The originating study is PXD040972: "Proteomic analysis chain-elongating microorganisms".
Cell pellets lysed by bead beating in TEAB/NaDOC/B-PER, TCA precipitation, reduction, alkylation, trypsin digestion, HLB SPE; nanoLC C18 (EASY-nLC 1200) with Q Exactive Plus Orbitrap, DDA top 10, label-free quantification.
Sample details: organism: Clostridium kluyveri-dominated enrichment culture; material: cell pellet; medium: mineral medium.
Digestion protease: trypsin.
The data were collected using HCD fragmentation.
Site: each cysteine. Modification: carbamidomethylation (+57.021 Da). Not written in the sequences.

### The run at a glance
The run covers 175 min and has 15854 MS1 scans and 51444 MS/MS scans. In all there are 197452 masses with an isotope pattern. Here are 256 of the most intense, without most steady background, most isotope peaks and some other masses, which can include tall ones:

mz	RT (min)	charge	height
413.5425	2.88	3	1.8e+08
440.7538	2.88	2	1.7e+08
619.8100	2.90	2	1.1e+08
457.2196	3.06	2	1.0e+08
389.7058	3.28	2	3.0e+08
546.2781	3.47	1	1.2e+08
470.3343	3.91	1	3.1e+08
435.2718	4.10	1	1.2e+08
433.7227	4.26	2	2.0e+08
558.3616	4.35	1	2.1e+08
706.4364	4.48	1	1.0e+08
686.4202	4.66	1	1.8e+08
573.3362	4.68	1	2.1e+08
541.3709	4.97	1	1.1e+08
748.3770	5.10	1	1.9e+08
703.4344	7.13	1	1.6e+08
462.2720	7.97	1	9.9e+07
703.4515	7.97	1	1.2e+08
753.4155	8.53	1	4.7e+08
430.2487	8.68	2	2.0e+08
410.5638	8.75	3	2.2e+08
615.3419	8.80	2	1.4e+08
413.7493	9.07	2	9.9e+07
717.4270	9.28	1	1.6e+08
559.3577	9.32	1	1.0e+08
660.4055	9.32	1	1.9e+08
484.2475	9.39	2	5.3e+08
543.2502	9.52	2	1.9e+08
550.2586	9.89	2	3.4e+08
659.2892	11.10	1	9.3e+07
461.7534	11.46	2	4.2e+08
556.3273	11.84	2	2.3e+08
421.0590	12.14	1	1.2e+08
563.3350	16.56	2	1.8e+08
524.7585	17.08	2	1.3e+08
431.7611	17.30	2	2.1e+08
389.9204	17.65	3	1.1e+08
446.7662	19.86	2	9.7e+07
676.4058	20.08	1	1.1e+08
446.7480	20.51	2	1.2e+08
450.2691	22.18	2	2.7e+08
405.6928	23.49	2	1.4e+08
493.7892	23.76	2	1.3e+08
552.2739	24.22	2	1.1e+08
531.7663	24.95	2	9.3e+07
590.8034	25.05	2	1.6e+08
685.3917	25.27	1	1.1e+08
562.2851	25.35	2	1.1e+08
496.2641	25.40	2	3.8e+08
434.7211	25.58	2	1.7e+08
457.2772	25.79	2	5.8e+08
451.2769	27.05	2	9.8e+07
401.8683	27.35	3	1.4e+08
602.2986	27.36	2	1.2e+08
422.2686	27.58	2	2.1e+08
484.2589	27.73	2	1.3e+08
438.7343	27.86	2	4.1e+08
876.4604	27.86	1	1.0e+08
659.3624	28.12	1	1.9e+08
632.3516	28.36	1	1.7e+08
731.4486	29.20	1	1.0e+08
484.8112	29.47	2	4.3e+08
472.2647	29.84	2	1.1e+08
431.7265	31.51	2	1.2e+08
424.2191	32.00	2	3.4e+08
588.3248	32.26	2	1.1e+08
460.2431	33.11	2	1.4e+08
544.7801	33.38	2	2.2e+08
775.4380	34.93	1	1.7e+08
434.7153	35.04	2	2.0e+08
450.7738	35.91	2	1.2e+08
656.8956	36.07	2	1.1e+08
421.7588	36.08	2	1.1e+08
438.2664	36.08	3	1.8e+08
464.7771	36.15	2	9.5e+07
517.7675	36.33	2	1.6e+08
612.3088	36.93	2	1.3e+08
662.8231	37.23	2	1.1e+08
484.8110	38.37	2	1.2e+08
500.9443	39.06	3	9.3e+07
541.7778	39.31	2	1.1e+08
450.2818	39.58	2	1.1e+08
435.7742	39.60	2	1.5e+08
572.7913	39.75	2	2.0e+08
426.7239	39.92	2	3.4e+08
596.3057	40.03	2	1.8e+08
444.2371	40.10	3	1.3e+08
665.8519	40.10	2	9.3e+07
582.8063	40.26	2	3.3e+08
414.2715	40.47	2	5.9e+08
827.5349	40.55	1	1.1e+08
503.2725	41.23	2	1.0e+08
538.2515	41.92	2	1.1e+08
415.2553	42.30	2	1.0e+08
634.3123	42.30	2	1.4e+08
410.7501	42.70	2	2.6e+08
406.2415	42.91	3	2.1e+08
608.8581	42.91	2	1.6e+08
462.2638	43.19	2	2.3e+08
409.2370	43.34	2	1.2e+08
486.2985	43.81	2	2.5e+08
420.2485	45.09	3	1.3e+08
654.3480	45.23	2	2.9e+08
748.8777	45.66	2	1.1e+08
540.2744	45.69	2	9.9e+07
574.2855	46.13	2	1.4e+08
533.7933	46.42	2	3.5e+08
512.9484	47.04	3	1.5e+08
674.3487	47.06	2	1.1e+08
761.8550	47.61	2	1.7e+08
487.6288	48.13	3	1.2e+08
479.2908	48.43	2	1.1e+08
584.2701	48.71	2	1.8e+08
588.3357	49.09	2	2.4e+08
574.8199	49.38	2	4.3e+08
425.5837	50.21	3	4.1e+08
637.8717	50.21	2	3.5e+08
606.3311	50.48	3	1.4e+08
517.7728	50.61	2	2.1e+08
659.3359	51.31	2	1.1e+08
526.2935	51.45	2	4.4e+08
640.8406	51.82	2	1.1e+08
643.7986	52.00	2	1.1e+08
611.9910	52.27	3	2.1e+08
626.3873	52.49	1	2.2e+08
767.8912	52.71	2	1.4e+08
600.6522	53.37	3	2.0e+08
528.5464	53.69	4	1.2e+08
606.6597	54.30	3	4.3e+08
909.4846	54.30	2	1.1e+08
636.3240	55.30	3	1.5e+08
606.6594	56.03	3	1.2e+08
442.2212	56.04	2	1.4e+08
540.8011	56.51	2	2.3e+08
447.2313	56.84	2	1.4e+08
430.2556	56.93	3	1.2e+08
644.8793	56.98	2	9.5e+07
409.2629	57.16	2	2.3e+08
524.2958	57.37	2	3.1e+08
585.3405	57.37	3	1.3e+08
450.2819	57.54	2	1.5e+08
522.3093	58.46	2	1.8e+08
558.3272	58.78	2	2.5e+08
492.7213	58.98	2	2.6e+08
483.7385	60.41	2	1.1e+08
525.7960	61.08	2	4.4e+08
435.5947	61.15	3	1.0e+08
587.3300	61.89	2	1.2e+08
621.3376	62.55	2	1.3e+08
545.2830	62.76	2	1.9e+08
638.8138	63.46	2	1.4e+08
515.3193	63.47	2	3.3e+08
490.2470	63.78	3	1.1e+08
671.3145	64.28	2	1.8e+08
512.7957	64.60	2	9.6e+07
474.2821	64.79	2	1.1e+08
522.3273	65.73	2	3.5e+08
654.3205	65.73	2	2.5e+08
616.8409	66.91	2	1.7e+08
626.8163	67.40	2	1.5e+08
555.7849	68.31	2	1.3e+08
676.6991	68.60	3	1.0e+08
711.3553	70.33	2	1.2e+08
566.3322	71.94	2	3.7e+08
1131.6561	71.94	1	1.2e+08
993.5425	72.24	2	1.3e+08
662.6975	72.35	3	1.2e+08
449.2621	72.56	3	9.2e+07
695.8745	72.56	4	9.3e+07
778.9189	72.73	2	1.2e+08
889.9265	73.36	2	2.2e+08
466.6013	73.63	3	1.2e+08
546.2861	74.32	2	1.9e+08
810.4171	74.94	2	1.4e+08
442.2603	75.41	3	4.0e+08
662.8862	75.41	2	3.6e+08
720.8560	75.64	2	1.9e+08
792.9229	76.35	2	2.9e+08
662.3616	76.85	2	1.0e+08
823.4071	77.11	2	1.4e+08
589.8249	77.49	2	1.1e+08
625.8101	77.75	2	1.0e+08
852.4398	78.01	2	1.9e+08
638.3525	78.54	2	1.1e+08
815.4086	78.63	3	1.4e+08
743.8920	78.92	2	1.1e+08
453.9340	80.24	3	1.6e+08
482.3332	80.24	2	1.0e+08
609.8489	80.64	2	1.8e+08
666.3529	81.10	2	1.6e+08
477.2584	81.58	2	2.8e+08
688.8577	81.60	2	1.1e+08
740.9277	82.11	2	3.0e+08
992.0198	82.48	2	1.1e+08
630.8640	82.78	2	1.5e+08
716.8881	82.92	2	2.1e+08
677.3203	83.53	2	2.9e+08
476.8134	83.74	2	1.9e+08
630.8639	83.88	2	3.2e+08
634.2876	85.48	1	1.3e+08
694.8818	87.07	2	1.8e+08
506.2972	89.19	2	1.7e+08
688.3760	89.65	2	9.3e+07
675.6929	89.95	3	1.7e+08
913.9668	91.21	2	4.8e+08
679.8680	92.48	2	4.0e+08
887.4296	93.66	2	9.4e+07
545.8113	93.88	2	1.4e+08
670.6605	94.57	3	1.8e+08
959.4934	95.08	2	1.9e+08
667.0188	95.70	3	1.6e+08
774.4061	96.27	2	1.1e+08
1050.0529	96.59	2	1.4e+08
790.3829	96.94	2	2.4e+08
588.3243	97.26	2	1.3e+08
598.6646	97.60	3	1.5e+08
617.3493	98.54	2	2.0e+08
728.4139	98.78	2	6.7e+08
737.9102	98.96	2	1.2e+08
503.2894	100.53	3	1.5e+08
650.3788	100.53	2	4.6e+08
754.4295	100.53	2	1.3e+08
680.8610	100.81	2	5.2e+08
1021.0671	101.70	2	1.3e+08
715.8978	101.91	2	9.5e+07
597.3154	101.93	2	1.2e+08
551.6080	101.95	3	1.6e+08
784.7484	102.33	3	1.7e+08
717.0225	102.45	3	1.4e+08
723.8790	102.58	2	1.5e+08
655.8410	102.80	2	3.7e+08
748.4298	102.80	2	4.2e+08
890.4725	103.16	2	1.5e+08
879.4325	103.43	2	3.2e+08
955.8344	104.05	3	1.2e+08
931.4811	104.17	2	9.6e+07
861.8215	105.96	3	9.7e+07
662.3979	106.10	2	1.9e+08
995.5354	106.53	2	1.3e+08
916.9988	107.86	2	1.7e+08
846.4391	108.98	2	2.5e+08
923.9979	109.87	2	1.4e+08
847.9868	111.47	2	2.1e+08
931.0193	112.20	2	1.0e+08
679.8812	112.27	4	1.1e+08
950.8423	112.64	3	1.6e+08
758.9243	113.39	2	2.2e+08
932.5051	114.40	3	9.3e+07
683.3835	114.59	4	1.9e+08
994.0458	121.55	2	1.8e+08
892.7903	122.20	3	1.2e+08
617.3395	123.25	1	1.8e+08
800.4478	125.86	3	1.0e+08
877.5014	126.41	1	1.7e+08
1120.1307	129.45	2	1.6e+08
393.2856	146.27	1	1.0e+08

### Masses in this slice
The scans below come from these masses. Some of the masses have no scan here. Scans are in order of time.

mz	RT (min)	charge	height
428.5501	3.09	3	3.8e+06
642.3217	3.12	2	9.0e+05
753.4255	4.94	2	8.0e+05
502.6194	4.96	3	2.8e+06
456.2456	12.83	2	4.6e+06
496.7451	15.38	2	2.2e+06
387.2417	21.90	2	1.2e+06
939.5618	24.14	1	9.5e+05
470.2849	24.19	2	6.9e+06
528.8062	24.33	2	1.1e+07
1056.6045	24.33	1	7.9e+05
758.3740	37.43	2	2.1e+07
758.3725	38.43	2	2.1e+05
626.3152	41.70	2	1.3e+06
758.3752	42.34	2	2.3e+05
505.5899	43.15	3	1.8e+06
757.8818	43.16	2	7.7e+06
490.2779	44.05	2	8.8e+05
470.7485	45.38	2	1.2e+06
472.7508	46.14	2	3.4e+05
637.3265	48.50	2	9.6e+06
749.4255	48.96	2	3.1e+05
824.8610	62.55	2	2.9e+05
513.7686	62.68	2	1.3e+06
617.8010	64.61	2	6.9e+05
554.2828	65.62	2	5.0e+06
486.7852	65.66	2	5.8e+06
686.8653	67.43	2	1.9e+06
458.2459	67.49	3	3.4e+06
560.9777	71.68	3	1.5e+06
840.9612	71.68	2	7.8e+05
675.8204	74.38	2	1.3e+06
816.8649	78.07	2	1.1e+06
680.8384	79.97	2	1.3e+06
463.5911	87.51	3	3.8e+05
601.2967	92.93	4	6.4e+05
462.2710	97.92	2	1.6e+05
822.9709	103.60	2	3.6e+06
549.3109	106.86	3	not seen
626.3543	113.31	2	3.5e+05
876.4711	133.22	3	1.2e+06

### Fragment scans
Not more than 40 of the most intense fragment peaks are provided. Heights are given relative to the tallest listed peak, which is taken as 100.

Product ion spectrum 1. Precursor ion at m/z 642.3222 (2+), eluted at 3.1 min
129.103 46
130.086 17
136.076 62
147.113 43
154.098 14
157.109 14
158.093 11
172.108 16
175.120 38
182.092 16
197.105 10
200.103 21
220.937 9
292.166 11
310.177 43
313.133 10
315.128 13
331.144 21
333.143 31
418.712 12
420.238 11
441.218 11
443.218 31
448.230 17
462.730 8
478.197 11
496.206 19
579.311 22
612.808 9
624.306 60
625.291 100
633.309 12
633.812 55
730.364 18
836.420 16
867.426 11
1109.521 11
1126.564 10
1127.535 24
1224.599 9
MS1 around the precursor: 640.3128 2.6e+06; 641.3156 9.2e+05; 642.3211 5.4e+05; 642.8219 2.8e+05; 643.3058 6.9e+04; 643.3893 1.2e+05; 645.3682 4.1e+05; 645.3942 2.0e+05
First choice: RGYAPGQHGQGR
Reliability: confident, 99%
Interpreted peaks: 136.076 = Imm-Y, 633.812 = precursor-NH3^2, 175.120 = y1, 1127.535 = y11, 730.364 = b7, 448.230 = b4, 836.420 = y8, 157.109 = y1-H2O, 418.712 = y8^2, 633.309 = precursor-H2O^2, 158.093 = y1-NH3, 420.238 = a4, 867.426 = b8, 1109.521 = b11, 197.105 = b2-NH3, 462.730 = b9^2

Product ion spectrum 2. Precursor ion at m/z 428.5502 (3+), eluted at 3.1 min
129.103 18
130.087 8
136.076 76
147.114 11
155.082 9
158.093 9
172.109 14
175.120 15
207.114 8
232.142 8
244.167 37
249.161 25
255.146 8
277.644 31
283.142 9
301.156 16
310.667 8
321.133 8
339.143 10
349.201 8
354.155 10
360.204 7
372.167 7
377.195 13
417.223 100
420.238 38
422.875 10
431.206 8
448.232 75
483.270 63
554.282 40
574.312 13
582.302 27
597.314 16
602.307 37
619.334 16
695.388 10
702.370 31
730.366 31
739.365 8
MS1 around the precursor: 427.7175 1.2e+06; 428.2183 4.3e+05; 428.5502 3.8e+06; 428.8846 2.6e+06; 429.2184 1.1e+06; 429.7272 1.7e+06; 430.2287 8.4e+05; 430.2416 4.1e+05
Same neutral mass as scan 1, at another charge and at about the same time. Shared peaks include that scan's b4, b7 and y1.
First choice: RGYAPGQHGQGR
Reliability: confident, 99%
Interpreted peaks: 417.223 = y4, 136.076 = Imm-Y, 448.232 = b4, 554.282 = y5, 420.238 = a4, 602.307 = b6, 277.644 = y5^2, 730.366 = b7, 702.370 = a7, 175.120 = y1, 574.312 = a6, 377.195 = b3, 422.875 = precursor-NH3^3, 158.093 = y1-NH3, 283.142 = PGQ internal, 155.082 = PG internal, 232.142 = y2, 431.206 = b4-NH3, 349.201 = a3, 739.365 = y7, 360.204 = y3

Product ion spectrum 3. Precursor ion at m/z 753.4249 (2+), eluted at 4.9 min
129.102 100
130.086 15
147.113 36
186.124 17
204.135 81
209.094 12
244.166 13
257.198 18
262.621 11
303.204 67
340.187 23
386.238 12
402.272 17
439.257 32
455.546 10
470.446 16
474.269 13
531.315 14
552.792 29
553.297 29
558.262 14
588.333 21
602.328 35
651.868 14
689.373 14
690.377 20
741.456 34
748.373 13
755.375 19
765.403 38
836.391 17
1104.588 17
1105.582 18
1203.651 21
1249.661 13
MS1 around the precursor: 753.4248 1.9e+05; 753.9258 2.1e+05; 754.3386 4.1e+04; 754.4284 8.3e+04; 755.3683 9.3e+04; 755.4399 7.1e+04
First choice: KKEQNHPIEVVGK
Reliability: confident, 99%
Interpreted peaks: 129.102 = y1-H2O, 204.135 = y2, 303.204 = y3, 765.403 = b6, 147.113 = y1, 602.328 = b10^2, 741.456 = y7, 439.257 = PIEV internal, 553.297 = b9^2 M+1, 552.792 = b9^2, 340.187 = PIE internal, 1203.651 = b10, 257.198 = b2, 1105.582 = b9 M+1, 1104.588 = b9, 186.124 = y2-H2O, 402.272 = y4, 130.086 = y1-NH3, 531.315 = y5, 651.868 = b11^2, 689.373 = y12^2, 748.373 = b6-NH3, 1249.661 = y11, 386.238 = b3

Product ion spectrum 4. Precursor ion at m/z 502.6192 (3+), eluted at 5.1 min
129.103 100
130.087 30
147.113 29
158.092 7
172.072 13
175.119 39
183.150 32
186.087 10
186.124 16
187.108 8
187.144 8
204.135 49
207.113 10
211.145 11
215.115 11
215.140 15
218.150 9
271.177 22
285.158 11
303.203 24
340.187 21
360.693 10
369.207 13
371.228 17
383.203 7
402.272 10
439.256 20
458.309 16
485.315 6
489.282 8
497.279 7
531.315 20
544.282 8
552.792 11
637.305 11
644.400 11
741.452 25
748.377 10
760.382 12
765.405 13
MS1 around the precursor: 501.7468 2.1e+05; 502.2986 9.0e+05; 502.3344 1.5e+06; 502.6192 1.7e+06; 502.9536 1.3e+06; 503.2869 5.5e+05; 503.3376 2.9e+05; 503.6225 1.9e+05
Same neutral mass as scan 3, in a different charge state and at about the same time. Shared peaks include scan 3's b6, b9^2, y1, y2, y3, y4, y5 and y7.
First choice: KKEQNHPIEVVGK
Reliability: confident, 99%
Interpreted peaks: 129.103 = b2^2, 204.135 = y2, 183.150 = PI-CO internal, 130.087 = y1-NH3, 147.113 = y1, 741.452 = y7, 303.203 = y3, 340.187 = PIE internal, 439.256 = PIEV internal, 531.315 = y5, 371.228 = y7^2, 186.124 = y2-H2O, 765.405 = b6, 211.145 = PI internal, 552.792 = b9^2, 644.400 = y6, 402.272 = y4, 748.377 = b6-NH3, 187.108 = y2-NH3, 544.282 = b9-NH3^2, 383.203 = b6^2

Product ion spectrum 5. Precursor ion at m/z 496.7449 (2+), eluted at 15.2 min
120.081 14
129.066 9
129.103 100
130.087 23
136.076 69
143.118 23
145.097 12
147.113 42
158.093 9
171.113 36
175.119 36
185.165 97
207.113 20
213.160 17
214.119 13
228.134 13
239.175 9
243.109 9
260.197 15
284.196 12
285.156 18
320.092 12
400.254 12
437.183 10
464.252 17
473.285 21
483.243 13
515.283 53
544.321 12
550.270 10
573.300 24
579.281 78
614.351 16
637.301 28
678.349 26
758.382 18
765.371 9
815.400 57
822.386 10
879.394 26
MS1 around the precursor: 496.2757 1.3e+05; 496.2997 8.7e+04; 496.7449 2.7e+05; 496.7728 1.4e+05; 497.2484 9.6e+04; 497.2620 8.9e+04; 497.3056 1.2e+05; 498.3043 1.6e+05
First choice: IGGQSIM[Oxidation]DR
Reliability: confident, 99%
Interpreted peaks: 815.400 = y8-CH4SO, 171.113 = b2, 175.119 = y1, 637.301 = y5, 879.394 = y8, 573.300 = y5-CH4SO, 143.118 = a2, 758.382 = y7-CH4SO, 228.134 = b3, 822.386 = y7, 437.183 = y3, 550.270 = y4, 158.093 = y1-NH3

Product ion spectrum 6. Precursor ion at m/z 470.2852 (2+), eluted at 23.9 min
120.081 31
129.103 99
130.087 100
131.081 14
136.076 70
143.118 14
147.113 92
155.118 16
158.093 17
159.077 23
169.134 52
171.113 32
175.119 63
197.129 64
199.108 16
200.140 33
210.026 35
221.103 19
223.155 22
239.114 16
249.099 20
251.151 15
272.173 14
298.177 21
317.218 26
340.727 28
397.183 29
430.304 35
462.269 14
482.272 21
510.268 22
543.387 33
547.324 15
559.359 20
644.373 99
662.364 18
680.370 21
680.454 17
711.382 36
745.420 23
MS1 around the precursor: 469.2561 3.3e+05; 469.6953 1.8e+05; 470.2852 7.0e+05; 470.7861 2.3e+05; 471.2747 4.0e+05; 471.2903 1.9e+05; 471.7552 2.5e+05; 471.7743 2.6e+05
First choice: TGTHILGIK
Reliability: confident, 99%
Interpreted peaks: 130.087 = y1-NH3, 129.103 = y1-H2O, 147.113 = y1, 430.304 = y4, 543.387 = y5, 397.183 = b4, 340.727 = y6^2, 317.218 = y3, 159.077 = b2, 510.268 = b5, 680.370 = b7, 482.272 = a5, 662.364 = b7-H2O, 131.081 = a2

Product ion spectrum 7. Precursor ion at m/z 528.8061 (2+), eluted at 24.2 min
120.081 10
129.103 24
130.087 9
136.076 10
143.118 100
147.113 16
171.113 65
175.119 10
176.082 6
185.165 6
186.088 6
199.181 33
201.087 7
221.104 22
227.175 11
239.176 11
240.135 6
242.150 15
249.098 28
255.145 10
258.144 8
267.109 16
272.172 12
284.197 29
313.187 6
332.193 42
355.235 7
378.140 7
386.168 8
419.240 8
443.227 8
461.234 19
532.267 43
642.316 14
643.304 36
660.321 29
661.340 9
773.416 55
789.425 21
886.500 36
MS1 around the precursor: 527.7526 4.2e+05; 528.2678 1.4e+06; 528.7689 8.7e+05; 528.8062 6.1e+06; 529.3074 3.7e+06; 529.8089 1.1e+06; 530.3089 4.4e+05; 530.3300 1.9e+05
First choice: AVILQAEGQK
Reliability: confident, 99%
Interpreted peaks: 143.118 = a2, 171.113 = b2, 773.416 = y7, 532.267 = y5, 332.193 = y3, 886.500 = y8, 643.304 = y6-NH3, 199.181 = IL-CO internal, 284.197 = b3, 129.103 = y1-H2O, 461.234 = y4, 147.113 = y1, 242.150 = LQ internal, 642.316 = y6-H2O, 227.175 = IL internal, 130.087 = y1-NH3, 386.168 = QAEG internal, 258.144 = y2-NH3, 443.227 = y4-H2O, 201.087 = AE internal, 355.235 = ILQ internal, 313.187 = LQA internal, 186.088 = GQ internal

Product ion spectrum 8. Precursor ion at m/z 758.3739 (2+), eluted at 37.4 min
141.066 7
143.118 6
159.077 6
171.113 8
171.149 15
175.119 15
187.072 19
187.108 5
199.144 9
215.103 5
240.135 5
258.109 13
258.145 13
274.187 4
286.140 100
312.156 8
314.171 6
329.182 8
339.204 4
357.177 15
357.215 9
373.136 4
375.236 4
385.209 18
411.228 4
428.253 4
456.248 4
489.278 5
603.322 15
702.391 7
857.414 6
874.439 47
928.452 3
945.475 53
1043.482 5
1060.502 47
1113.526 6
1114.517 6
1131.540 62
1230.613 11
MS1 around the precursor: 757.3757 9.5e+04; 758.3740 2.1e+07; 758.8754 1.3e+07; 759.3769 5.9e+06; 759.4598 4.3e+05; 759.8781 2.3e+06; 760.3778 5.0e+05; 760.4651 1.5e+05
First choice: ADVVADAN[Deamidated]GVNNTVR
Reliability: leaning, 80%
Interpreted peaks: 286.140 = b3, 1131.540 = y11, 945.475 = y9, 874.439 = y8, 1060.502 = y10, 187.072 = b2, 385.209 = b4, 357.177 = VADA internal, 171.149 = VV-CO internal, 175.119 = y1, 603.322 = y5, 258.145 = a3, 258.109 = ADA internal, 1230.613 = y12, 199.144 = VV internal, 357.215 = a4, 171.113 = VA internal, 702.391 = y6, 159.077 = a2, 857.414 = y8-NH3, 1114.517 = y11-NH3, 143.118 = VA-CO internal, 1113.526 = y11-H2O, 314.171 = DVV internal, 187.108 = DV-CO internal, 489.278 = y4, 1043.482 = y10-NH3, 215.103 = DV internal, 274.187 = y2, 456.248 = b5, 428.253 = a5, 375.236 = y3, 373.136 = ADAN[Deamidated] internal, 928.452 = y9-NH3

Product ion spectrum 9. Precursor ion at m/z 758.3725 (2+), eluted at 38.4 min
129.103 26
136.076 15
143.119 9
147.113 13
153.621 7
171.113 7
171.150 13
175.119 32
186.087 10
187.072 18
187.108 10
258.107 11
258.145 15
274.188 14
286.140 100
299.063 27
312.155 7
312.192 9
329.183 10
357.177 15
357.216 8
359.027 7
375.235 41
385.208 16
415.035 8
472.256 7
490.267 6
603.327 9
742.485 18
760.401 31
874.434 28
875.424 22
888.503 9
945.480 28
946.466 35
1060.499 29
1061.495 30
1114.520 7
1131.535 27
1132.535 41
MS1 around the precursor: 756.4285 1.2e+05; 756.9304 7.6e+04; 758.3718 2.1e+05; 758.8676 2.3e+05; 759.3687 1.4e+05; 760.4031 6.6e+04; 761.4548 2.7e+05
First choice: ADVVADANGVNN[Deamidated]TVR
Reliability: fairly confident, 85%
Next best: ADVVADAN[Deamidated]GVNNTVR (doubtful, 5%)
The fragments leave the site open.
Interpreted peaks for the leading candidate: 286.140 = b3, 375.235 = y3, 175.119 = y1, 760.401 = y7, 1061.495 = y10 M+1, 1060.499 = y10, 874.434 = y8, 945.480 = y9, 1131.535 = y11, 187.072 = b2, 385.208 = b4, 357.177 = VADA internal, 258.145 = a3, 274.188 = y2, 258.107 = ADA internal, 186.087 = AN internal, 143.119 = VA-CO internal, 357.216 = a4, 1114.520 = y11-NH3, 171.113 = VA internal, 472.256 = y4-H2O, 490.267 = y4

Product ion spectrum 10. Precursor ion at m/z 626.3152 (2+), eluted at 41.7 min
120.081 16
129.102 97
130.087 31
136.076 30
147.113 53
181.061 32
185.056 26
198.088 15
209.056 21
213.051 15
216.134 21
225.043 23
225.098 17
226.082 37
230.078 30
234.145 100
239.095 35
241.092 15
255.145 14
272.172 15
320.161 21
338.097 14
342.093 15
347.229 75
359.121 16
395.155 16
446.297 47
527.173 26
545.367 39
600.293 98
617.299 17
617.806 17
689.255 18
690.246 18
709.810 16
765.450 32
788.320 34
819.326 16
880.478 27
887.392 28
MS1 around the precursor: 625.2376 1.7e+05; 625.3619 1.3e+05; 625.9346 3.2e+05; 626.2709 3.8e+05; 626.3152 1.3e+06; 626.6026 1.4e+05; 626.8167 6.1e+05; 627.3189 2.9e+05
First choice: QNEDGYVVLSK
Reliability: confident, 99%
Interpreted peaks: 234.145 = y2, 129.102 = y1-H2O, 347.229 = y3, 147.113 = y1, 446.297 = y4, 545.367 = y5, 226.082 = b2-NH3, 788.320 = b7-H2O, 765.450 = y7, 130.087 = y1-NH3, 136.076 = Imm-Y, 887.392 = b8-H2O, 880.478 = y8, 527.173 = b5-NH3, 216.134 = y2-H2O, 320.161 = GYV internal, 689.255 = b6-H2O, 617.806 = precursor-NH3^2, 225.098 = b2-H2O, 359.121 = NED internal

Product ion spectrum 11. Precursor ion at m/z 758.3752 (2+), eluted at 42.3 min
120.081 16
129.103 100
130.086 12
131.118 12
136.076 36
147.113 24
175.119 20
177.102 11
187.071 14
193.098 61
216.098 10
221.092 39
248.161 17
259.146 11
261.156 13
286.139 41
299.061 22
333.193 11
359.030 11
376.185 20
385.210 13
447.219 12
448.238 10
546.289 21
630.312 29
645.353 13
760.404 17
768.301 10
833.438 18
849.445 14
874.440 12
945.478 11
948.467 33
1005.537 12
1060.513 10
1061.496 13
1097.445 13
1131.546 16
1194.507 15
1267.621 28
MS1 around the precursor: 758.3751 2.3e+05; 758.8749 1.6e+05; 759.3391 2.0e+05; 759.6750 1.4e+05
First choice: ADVVADANGVNN[Deamidated]TVR
Reliability: tentative, 50%
Next best: ADVVADANGVN[Deamidated]NTVR (tentative, 40%); ADVVADAN[Deamidated]GVNNTVR (doubtful, 5%)
The fragments leave the site open.
Interpreted peaks for the leading candidate: 286.139 = b3, 175.119 = y1, 760.404 = y7, 1131.546 = y11, 187.071 = b2, 385.210 = b4, 874.440 = y8, 945.478 = y9, 1060.513 = y10

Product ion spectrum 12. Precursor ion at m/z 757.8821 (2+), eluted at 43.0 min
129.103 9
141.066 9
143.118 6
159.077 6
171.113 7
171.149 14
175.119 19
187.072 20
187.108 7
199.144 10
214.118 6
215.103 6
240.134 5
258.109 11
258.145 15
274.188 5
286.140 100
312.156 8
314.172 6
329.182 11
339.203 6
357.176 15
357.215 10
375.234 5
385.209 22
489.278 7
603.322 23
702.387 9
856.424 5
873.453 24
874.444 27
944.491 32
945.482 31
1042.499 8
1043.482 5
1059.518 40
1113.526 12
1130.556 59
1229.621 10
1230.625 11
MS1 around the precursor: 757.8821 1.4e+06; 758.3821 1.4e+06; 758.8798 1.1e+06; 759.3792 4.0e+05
Compared with scan 9, the neutral mass is about 0.98 Da lighter. Shared peaks include scan 9's b2, b3, b4, y1, y2 and y3. Moved by the same mass: that scan's y4 to 489.278, y8 to 873.453, y9 to 944.491, y10 to 1059.518, y11 to 1130.556.
First choice: ADVVADANGVNNTVR
Reliability: confident, 99%
Interpreted peaks: 286.140 = b3, 1130.556 = y11, 1059.518 = y10, 944.491 = y9, 873.453 = y8, 603.322 = y5, 385.209 = b4, 187.072 = b2, 175.119 = y1, 258.145 = a3, 357.176 = VADA internal, 171.149 = VV-CO internal, 1113.526 = y11-NH3, 1230.625 = y12 M+1, 258.109 = ADA internal, 1229.621 = y12, 357.215 = a4, 199.144 = VV internal, 702.387 = y6, 1042.499 = y10-NH3, 171.113 = VA internal, 187.108 = DV-CO internal, 489.278 = y4, 159.077 = a2, 314.172 = DVV internal, 214.118 = VN internal, 215.103 = DV internal, 143.118 = VA-CO internal, 375.234 = y3, 856.424 = y8-NH3, 274.188 = y2

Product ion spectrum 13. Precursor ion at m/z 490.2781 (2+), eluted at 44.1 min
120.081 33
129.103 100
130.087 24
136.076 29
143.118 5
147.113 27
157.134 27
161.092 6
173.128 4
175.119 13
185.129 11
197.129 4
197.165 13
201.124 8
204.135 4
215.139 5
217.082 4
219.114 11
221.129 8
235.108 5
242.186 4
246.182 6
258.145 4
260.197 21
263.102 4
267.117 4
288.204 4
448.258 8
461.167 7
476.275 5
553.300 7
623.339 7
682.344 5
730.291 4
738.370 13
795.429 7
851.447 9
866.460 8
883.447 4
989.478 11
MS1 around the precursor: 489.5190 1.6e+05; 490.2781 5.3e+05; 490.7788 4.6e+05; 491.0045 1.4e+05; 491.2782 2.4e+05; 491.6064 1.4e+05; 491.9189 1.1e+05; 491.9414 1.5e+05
First choice: KIDFSELK
Reliability: confident, 99%
Interpreted peaks: 129.103 = y1-H2O, 120.081 = Imm-F, 147.113 = y1, 130.087 = y1-NH3, 260.197 = y2, 738.370 = y6, 851.447 = y7, 623.339 = y5, 476.275 = y4, 242.186 = b2

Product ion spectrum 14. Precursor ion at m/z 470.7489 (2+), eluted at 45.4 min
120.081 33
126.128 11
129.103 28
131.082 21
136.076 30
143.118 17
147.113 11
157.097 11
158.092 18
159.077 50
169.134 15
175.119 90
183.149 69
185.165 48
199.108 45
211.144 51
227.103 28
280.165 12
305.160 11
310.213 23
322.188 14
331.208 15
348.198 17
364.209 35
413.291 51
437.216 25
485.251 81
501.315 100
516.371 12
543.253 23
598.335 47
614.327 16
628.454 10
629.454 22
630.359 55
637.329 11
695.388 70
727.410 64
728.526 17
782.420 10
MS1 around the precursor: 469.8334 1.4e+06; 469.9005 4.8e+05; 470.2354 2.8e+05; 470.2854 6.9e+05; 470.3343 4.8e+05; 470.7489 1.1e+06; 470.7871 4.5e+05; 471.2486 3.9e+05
First choice: TGSPIYFR
Reliability: confident, 99%
Interpreted peaks: 175.119 = y1, 485.251 = y3, 695.388 = y5, 159.077 = b2, 598.335 = y4, 120.081 = Imm-F, 136.076 = Imm-Y, 131.082 = a2, 158.092 = y1-NH3, 348.198 = y5^2, 322.188 = y2, 305.160 = y2-NH3, 782.420 = y6

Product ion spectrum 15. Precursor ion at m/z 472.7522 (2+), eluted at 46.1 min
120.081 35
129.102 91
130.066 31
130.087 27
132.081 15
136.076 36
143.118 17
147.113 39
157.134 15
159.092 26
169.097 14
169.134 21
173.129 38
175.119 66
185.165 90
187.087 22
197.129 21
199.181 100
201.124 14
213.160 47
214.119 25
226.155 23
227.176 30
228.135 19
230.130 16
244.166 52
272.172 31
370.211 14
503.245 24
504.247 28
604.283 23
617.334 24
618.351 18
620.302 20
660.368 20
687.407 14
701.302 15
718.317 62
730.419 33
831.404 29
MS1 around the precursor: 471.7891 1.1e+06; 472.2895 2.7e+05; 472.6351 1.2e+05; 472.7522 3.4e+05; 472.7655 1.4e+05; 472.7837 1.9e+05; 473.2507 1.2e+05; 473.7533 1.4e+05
First choice: ILNWQDR
Reliability: fairly confident, 95%
Interpreted peaks: 199.181 = a2, 175.119 = y1, 718.317 = y5, 227.176 = b2, 831.404 = y6, 159.092 = Imm-W, 604.283 = y4, 701.302 = y5-NH3

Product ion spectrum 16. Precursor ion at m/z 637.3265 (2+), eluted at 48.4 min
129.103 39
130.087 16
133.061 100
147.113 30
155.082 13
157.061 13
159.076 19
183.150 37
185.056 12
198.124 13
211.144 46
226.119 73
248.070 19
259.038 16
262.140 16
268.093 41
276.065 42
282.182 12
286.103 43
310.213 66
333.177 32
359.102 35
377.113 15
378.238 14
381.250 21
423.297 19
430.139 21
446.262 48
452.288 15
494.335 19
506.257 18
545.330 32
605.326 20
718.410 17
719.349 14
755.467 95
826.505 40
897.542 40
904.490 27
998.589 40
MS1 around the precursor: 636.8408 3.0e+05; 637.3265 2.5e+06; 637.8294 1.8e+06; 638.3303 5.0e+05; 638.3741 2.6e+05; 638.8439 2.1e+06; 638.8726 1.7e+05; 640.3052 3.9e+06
First choice: DCTAAPIVIADK
Reliability: confident, 99%
Interpreted peaks: 755.467 = y7, 310.213 = PIV internal, 446.262 = y4, 211.144 = PI internal, 276.065 = b2, 998.589 = y10, 897.542 = y9, 826.505 = y8, 129.103 = y1-H2O, 183.150 = PI-CO internal, 359.102 = b3-H2O, 545.330 = y5, 333.177 = y3, 147.113 = y1, 430.139 = b4-H2O, 381.250 = APIV internal, 423.297 = PIVI internal, 494.335 = PIVIA internal, 248.070 = a2, 130.087 = y1-NH3, 262.140 = y2, 377.113 = b3, 378.238 = y7^2, 282.182 = API internal

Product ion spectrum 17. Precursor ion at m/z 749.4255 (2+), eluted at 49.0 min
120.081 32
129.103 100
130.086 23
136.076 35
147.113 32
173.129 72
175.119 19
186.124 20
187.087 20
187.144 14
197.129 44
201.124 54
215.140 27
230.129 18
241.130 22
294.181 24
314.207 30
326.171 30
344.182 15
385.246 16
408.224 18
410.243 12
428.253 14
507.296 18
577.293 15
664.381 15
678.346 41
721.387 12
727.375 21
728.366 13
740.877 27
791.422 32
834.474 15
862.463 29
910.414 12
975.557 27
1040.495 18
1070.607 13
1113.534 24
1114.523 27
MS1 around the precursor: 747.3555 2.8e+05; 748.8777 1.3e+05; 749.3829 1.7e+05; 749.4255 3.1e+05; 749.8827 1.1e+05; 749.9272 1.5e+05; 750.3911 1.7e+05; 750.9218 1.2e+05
First choice: IGKEHVLVDVNFK
Reliability: confident, 99%
Interpreted peaks: 129.103 = y1-H2O, 147.113 = y1, 120.081 = Imm-F, 294.181 = y2, 130.086 = y1-NH3, 408.224 = y3, 507.296 = y4, 834.474 = y7, 664.381 = b6, 428.253 = b4, 1070.607 = y9, 721.387 = y6, 410.243 = b4-H2O

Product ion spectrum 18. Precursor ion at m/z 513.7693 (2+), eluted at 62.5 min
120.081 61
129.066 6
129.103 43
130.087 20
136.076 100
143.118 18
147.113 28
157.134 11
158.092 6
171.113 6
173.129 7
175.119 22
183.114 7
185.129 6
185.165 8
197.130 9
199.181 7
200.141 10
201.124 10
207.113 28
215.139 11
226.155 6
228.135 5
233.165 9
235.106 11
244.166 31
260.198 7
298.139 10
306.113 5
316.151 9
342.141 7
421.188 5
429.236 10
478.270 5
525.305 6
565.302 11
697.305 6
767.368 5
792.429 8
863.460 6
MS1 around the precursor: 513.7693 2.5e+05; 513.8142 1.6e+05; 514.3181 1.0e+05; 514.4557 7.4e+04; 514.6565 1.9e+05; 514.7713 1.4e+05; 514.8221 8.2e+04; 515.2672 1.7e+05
First choice: YANLSSMLK
Reliability: confident, 99%
Interpreted peaks: 136.076 = Imm-Y, 129.103 = y1-H2O, 207.113 = a2, 147.113 = y1, 130.087 = y1-NH3, 565.302 = y5, 235.106 = b2, 792.429 = y7, 260.198 = y2, 863.460 = y8, 478.270 = y4, 306.113 = SSM internal

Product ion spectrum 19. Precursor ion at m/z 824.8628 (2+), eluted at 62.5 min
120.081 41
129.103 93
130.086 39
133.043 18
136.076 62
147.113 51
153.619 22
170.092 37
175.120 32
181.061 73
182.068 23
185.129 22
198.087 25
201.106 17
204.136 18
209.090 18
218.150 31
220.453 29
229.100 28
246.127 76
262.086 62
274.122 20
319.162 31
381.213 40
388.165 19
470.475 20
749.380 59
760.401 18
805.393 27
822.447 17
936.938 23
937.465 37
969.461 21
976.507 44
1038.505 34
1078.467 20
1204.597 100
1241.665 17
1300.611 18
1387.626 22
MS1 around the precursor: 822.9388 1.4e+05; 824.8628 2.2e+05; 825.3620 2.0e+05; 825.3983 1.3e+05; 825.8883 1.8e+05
First choice: NM[Oxidation]SDFTDVNEVYAK
Reliability: confident, 99%
Interpreted peaks: 129.103 = y1-H2O, 262.086 = b2, 136.076 = Imm-Y, 147.113 = y1, 120.081 = Imm-F, 381.213 = y3, 130.086 = y1-NH3, 937.465 = y8, 1038.505 = y9, 218.150 = y2, 198.087 = b2-CH4SO, 1387.626 = y12, 1300.611 = y11, 822.447 = y7

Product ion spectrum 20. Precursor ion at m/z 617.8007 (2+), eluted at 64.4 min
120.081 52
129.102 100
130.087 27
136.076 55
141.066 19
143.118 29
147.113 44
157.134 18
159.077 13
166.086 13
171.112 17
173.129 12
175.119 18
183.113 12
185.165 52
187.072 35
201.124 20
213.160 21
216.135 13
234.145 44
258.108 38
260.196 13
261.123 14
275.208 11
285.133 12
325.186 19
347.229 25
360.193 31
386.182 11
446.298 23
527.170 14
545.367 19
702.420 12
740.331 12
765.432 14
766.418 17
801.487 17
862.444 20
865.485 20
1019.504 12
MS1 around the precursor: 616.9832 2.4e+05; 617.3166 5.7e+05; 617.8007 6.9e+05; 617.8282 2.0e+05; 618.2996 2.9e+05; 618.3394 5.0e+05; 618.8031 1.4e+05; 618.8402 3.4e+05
Relative to scan 10, the neutral mass is about 17.03 Da lighter. The peaks in common include scan 10's y1, y2, y3, y4 and y5.
First choice: [Gln->pyro-Glu]-QNEDGYVVLSK
Reliability: confident, 99%
Interpreted peaks: 129.102 = y1-H2O, 136.076 = Imm-Y, 147.113 = y1, 234.145 = y2, 130.087 = y1-NH3, 347.229 = y3, 446.298 = y4, 545.367 = y5, 527.170 = b5, 216.135 = y2-H2O

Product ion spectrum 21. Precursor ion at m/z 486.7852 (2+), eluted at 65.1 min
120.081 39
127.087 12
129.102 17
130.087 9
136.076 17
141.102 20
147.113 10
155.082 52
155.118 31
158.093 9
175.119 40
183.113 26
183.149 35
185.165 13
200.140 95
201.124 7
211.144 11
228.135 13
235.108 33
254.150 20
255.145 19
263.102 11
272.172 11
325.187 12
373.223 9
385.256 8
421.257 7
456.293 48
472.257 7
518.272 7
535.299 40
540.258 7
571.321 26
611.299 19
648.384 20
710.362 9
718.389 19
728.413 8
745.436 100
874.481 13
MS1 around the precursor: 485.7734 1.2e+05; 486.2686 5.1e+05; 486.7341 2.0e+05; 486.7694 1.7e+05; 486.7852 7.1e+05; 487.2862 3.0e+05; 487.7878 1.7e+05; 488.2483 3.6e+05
First choice: NIPINFVR
Reliability: confident, 99%
Interpreted peaks: 745.436 = y6, 200.140 = a2, 175.119 = y1, 535.299 = y4, 120.081 = Imm-F, 183.149 = IP-CO internal, 571.321 = PINFV internal, 648.384 = y5, 228.135 = b2, 325.187 = b3, 211.144 = IP internal, 373.223 = y6^2, 158.093 = y1-NH3, 728.413 = y6-NH3, 421.257 = y3, 472.257 = PINF internal, 518.272 = y4-NH3

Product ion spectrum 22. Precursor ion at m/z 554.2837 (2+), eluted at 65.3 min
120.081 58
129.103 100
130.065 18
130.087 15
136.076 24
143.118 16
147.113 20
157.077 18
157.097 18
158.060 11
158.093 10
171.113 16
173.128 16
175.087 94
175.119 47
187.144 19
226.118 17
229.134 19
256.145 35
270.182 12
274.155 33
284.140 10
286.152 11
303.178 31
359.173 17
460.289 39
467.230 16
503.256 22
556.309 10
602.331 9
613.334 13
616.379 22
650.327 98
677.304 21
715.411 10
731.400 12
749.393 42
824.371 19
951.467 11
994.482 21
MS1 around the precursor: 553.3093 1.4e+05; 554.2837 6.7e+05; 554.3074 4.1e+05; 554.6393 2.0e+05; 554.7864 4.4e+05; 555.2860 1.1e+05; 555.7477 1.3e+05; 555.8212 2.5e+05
First choice: IGLFCNVER
Reliability: confident, 99%
Interpreted peaks: 120.081 = Imm-F, 175.119 = y1, 677.304 = y5, 994.482 = y8, 824.371 = y6, 143.118 = a2, 171.113 = b2, 286.152 = y2-H2O, 158.093 = y1-NH3

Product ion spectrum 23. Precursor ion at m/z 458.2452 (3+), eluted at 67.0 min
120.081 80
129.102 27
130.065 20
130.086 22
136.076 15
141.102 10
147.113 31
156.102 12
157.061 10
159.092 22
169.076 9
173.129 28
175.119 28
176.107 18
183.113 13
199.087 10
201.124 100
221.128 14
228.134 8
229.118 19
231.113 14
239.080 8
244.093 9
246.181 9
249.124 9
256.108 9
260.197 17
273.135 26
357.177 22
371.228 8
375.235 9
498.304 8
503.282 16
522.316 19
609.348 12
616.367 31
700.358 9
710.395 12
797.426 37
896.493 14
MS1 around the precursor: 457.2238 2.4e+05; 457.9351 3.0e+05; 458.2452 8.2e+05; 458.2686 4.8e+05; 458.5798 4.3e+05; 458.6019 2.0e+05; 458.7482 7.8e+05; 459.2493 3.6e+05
First choice: DIFTVSTSPHIR
Reliability: confident, 99%
Interpreted peaks: 201.124 = a2, 120.081 = Imm-F, 797.426 = y7, 175.119 = y1, 229.118 = b2, 522.316 = y4, 231.113 = FT-H2O internal, 221.128 = FT-CO internal, 896.493 = y8, 710.395 = y6, 609.348 = y5, 249.124 = FT internal

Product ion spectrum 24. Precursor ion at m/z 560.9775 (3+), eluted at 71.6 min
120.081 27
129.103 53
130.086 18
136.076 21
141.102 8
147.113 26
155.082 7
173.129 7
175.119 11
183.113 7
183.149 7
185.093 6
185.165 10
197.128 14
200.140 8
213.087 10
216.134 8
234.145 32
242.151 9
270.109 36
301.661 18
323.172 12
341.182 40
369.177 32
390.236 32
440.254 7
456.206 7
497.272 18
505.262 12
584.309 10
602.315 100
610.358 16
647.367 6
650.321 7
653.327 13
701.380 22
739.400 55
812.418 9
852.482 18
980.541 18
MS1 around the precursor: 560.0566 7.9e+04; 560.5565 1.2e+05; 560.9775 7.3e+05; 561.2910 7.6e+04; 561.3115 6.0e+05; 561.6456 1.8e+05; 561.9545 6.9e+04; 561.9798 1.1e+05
First choice: KPGDVIEIQVPDGVSK
Reliability: confident, 99%
Interpreted peaks: 602.315 = y6, 739.400 = b7, 129.103 = y1-H2O, 270.109 = PGD internal, 369.177 = PGDV internal, 234.145 = y2, 390.236 = y4, 147.113 = y1, 701.380 = y7, 497.272 = b5, 980.541 = b9, 301.661 = y6^2, 852.482 = b8, 130.086 = y1-NH3, 610.358 = b6, 197.128 = VP internal, 505.262 = y5, 213.087 = PD internal, 584.309 = y6-H2O, 812.418 = y8-NH3, 242.151 = IQ internal, 216.134 = y2-H2O, 456.206 = PDGVS internal, 155.082 = PG internal, 185.093 = PD-CO internal

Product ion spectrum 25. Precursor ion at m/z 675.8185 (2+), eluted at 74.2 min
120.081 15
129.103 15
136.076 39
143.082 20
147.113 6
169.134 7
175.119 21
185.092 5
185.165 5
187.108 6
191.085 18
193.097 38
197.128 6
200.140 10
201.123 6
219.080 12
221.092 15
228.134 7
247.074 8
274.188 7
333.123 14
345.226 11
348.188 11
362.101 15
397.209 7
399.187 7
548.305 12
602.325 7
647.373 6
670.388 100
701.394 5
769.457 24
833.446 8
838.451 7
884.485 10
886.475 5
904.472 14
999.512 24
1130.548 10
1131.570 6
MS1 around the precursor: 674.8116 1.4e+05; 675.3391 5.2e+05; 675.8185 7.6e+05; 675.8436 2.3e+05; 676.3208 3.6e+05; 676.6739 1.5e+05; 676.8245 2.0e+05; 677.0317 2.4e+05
First choice: GFM[Oxidation]DDVPVEAVR
Reliability: confident, 99%
Interpreted peaks: 670.388 = y6, 769.457 = y7, 999.512 = y9, 175.119 = y1, 120.081 = Imm-F, 345.226 = y3, 884.485 = y8, 397.209 = PVEA internal, 274.188 = y2

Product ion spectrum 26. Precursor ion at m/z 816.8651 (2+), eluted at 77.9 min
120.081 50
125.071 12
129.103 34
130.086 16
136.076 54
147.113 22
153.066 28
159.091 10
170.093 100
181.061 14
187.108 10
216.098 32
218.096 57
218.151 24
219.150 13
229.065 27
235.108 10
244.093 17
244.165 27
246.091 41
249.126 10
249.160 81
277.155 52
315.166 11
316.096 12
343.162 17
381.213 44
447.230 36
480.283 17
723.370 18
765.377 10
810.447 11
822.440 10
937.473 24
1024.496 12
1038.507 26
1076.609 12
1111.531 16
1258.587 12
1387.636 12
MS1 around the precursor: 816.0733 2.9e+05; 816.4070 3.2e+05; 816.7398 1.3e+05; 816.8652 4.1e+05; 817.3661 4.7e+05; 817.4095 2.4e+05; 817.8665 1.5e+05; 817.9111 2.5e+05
Compared with scan 19, the neutral mass is about 16.00 Da lighter. Recurring here: scan 19's y1, y2, y3, y7, y8, y9 and y12. Moved by the same mass: that scan's b2 to 246.091.
First choice: NMSDFTDVNEVYAK
Reliability: confident, 99%
Interpreted peaks: 218.096 = a2, 136.076 = Imm-Y, 120.081 = Imm-F, 381.213 = y3, 246.091 = b2, 129.103 = y1-H2O, 216.098 = NE-CO internal, 229.065 = b2-NH3, 1038.507 = y9, 937.473 = y8, 218.151 = y2, 147.113 = y1, 723.370 = y6, 343.162 = VNE internal, 480.283 = y4, 244.093 = NE internal, 130.086 = y1-NH3, 1387.636 = y12, 316.096 = b3-NH3, 822.440 = y7, 235.108 = YA internal

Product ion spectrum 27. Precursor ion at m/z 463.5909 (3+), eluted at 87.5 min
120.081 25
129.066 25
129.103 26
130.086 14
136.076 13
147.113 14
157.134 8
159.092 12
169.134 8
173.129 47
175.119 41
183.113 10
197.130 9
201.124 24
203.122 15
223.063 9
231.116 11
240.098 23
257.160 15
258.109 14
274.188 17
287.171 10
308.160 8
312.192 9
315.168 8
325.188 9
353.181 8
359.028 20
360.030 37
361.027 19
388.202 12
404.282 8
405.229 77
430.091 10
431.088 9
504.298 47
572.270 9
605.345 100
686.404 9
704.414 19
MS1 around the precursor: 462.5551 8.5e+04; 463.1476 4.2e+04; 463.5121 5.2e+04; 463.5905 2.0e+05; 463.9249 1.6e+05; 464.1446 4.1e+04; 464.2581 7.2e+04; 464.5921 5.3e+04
First choice: EQIGSGLVTVMVR
Reliability: confident, 99%
Interpreted peaks: 605.345 = y5, 405.229 = y3, 173.129 = VT-CO internal, 504.298 = y4, 175.119 = y1, 201.124 = VT internal, 240.098 = b2-H2O, 704.414 = y6, 274.188 = y2, 203.122 = VM-CO internal, 257.160 = y2-NH3, 258.109 = b2, 388.202 = y3-NH3, 231.116 = VM internal, 183.113 = VT-H2O internal, 686.404 = y6-H2O, 572.270 = b6, 315.168 = IGSG internal, 353.181 = b3-H2O

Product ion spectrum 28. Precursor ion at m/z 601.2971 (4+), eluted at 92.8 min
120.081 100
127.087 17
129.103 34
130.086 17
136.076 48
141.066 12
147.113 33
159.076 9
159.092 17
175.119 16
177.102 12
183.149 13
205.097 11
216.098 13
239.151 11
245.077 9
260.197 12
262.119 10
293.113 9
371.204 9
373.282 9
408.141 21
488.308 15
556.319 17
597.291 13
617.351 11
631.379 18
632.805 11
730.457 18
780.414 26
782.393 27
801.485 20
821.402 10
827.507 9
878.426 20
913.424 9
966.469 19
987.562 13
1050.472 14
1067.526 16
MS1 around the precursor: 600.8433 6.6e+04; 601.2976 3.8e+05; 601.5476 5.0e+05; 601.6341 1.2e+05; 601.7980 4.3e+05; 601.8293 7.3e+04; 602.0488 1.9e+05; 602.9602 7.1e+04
First choice: VRDGKDGFGFNAATGEYEDLIK
Reliability: confident, 99%
Interpreted peaks: 120.081 = Imm-F, 136.076 = Imm-Y, 129.103 = y1-H2O, 147.113 = y1, 780.414 = y6, 408.141 = YED internal, 130.086 = y1-NH3, 556.319 = b5, 1067.526 = y9, 488.308 = y4, 597.291 = b11^2, 177.102 = b3-H2O^2, 141.066 = TG-H2O internal, 260.197 = y2, 617.351 = y5, 205.097 = GF internal, 239.151 = b2-NH3, 632.805 = b12^2, 262.119 = FN internal, 373.282 = y3, 159.076 = TG internal, 245.077 = ED internal, 371.204 = b3, 293.113 = EY internal

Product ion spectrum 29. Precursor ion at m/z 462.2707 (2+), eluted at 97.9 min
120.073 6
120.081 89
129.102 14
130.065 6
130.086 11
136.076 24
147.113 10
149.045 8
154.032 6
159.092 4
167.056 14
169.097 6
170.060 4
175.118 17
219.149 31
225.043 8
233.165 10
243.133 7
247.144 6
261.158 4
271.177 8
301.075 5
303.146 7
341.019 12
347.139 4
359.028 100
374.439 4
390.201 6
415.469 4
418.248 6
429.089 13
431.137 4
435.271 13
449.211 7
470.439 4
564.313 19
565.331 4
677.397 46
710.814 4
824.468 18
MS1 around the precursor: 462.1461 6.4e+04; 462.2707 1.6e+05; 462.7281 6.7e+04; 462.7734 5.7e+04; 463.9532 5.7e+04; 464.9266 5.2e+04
First choice: VFLEFLR
Reliability: confident, 99%
Interpreted peaks: 120.081 = Imm-F, 677.397 = y5, 219.149 = a2, 564.313 = y4, 824.468 = y6, 175.118 = y1, 435.271 = y3, 233.165 = FL-CO internal, 271.177 = y2-NH3, 243.133 = LE internal, 247.144 = b2, 390.201 = FLE internal, 418.248 = y3-NH3, 261.158 = FL internal

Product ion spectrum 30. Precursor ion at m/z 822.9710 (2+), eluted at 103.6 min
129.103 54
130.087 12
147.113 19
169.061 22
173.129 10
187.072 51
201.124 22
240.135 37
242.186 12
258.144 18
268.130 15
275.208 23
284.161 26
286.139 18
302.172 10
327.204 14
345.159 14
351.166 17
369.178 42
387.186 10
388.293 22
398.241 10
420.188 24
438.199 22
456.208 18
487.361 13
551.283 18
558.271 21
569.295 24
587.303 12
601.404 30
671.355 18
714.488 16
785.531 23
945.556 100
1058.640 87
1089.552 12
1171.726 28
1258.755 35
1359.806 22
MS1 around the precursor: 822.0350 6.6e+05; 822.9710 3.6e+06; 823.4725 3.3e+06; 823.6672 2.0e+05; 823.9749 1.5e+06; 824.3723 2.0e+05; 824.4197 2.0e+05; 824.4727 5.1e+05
First choice: EGVTSLICAINVLKK
Reliability: confident, 99%
Interpreted peaks: 945.556 = y8, 1058.640 = y9, 129.103 = y1-H2O, 187.072 = b2, 369.178 = b4-H2O, 1258.755 = y11, 601.404 = y5, 1171.726 = y10, 284.161 = TSL-H2O internal, 569.295 = b6-H2O, 785.531 = y7, 275.208 = y2, 169.061 = b2-H2O, 388.293 = y3, 1359.806 = y12, 201.124 = VT internal, 147.113 = y1, 286.139 = b3, 258.144 = a3, 456.208 = b5-H2O, 714.488 = y6, 268.130 = b3-H2O, 345.159 = ICA internal, 327.204 = INV internal, 487.361 = y4, 242.186 = LK internal, 130.087 = y1-NH3, 587.303 = b6, 173.129 = VT-CO internal, 387.186 = b4, 302.172 = TSL internal, 398.241 = AINV internal

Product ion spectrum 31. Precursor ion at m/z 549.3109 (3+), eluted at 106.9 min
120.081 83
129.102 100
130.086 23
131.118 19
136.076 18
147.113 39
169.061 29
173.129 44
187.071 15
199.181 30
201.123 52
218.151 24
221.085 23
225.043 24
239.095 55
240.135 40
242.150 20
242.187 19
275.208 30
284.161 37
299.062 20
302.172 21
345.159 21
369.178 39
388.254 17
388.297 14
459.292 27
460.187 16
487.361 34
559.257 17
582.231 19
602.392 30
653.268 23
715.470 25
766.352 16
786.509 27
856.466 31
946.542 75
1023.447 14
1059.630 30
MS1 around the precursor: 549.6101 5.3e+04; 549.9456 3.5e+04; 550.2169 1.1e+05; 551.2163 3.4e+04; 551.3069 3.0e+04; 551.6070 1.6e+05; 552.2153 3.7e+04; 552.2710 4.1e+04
Relative to scan 30, this peptide measures about 0.98 Da heavier. The peaks in common include that scan's b2, y1, y2, y3 and y4. Moved by the same mass: that scan's y5 to 602.392, y6 to 715.470, y7 to 786.509, y8 to 946.542, y9 to 1059.630.
First choice: EGVTSLICAIN[Deamidated]VLKK
Reliability: confident, 99%
Interpreted peaks: 129.102 = y1-H2O, 946.542 = y8, 147.113 = y1, 369.178 = b4-H2O, 284.161 = TSL-H2O internal, 487.361 = y4, 602.392 = y5, 275.208 = y2, 1059.630 = y9, 169.061 = b2-H2O, 786.509 = y7, 715.470 = y6, 130.086 = y1-NH3, 345.159 = ICA internal, 302.172 = TSL internal, 460.187 = CAIN[Deamidated] internal, 187.071 = b2, 388.297 = y3

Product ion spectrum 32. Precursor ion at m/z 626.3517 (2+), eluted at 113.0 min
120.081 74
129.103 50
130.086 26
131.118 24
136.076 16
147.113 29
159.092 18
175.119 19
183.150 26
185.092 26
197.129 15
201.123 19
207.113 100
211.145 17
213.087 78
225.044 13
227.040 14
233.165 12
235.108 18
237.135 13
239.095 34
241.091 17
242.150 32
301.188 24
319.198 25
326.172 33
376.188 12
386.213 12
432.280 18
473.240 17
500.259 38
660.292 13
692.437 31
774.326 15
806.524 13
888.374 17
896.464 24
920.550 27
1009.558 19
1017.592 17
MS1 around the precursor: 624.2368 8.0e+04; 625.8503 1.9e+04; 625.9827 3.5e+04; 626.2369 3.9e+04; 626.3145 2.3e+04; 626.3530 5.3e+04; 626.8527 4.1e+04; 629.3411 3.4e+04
First choice: SFPDIFLLTAK
Reliability: fairly confident, 90%
Interpreted peaks: 207.113 = a2, 120.081 = Imm-F, 129.103 = y1-H2O, 326.172 = PDI internal, 692.437 = y6, 147.113 = y1, 920.550 = y8, 130.086 = y1-NH3, 319.198 = y3, 301.188 = y3-H2O, 201.123 = y2-NH3, 235.108 = b2, 432.280 = y4, 1017.592 = y9, 473.240 = FPDI internal, 376.188 = DIF internal

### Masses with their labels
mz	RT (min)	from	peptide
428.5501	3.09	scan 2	RGYAPGQHGQGR
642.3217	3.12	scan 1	RGYAPGQHGQGR
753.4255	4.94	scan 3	KKEQNHPIEVVGK
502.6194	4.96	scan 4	KKEQNHPIEVVGK
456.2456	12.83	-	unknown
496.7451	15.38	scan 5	IGGQSIM[Oxidation]DR
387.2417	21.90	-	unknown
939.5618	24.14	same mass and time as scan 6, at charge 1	TGTHILGIK
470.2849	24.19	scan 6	TGTHILGIK
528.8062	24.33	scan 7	AVILQAEGQK
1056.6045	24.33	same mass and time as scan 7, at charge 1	AVILQAEGQK
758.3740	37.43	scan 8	ADVVADAN[Deamidated]GVNNTVR (uncertain)
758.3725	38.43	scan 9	ADVVADANGVNN[Deamidated]TVR (site uncertain)
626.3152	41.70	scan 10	QNEDGYVVLSK
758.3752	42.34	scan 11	ADVVADANGVNN[Deamidated]TVR (site uncertain)
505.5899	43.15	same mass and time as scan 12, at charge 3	ADVVADANGVNNTVR
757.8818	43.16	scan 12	ADVVADANGVNNTVR
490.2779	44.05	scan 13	KIDFSELK
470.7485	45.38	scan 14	TGSPIYFR
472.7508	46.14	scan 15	ILNWQDR
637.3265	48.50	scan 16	DCTAAPIVIADK
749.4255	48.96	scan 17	IGKEHVLVDVNFK
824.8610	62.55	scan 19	NM[Oxidation]SDFTDVNEVYAK
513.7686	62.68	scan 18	YANLSSMLK
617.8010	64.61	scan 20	[Gln->pyro-Glu]-QNEDGYVVLSK
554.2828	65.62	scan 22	IGLFCNVER
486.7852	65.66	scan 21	NIPINFVR
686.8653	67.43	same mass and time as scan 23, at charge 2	DIFTVSTSPHIR
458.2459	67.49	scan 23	DIFTVSTSPHIR
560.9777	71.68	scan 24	KPGDVIEIQVPDGVSK
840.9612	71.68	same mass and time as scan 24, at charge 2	KPGDVIEIQVPDGVSK
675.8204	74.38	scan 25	GFM[Oxidation]DDVPVEAVR
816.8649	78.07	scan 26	NMSDFTDVNEVYAK
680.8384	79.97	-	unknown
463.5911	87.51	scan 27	EQIGSGLVTVMVR
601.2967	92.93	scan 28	VRDGKDGFGFNAATGEYEDLIK
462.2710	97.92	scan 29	VFLEFLR
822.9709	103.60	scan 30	EGVTSLICAINVLKK
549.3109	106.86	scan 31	EGVTSLICAIN[Deamidated]VLKK
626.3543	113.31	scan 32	SFPDIFLLTAK
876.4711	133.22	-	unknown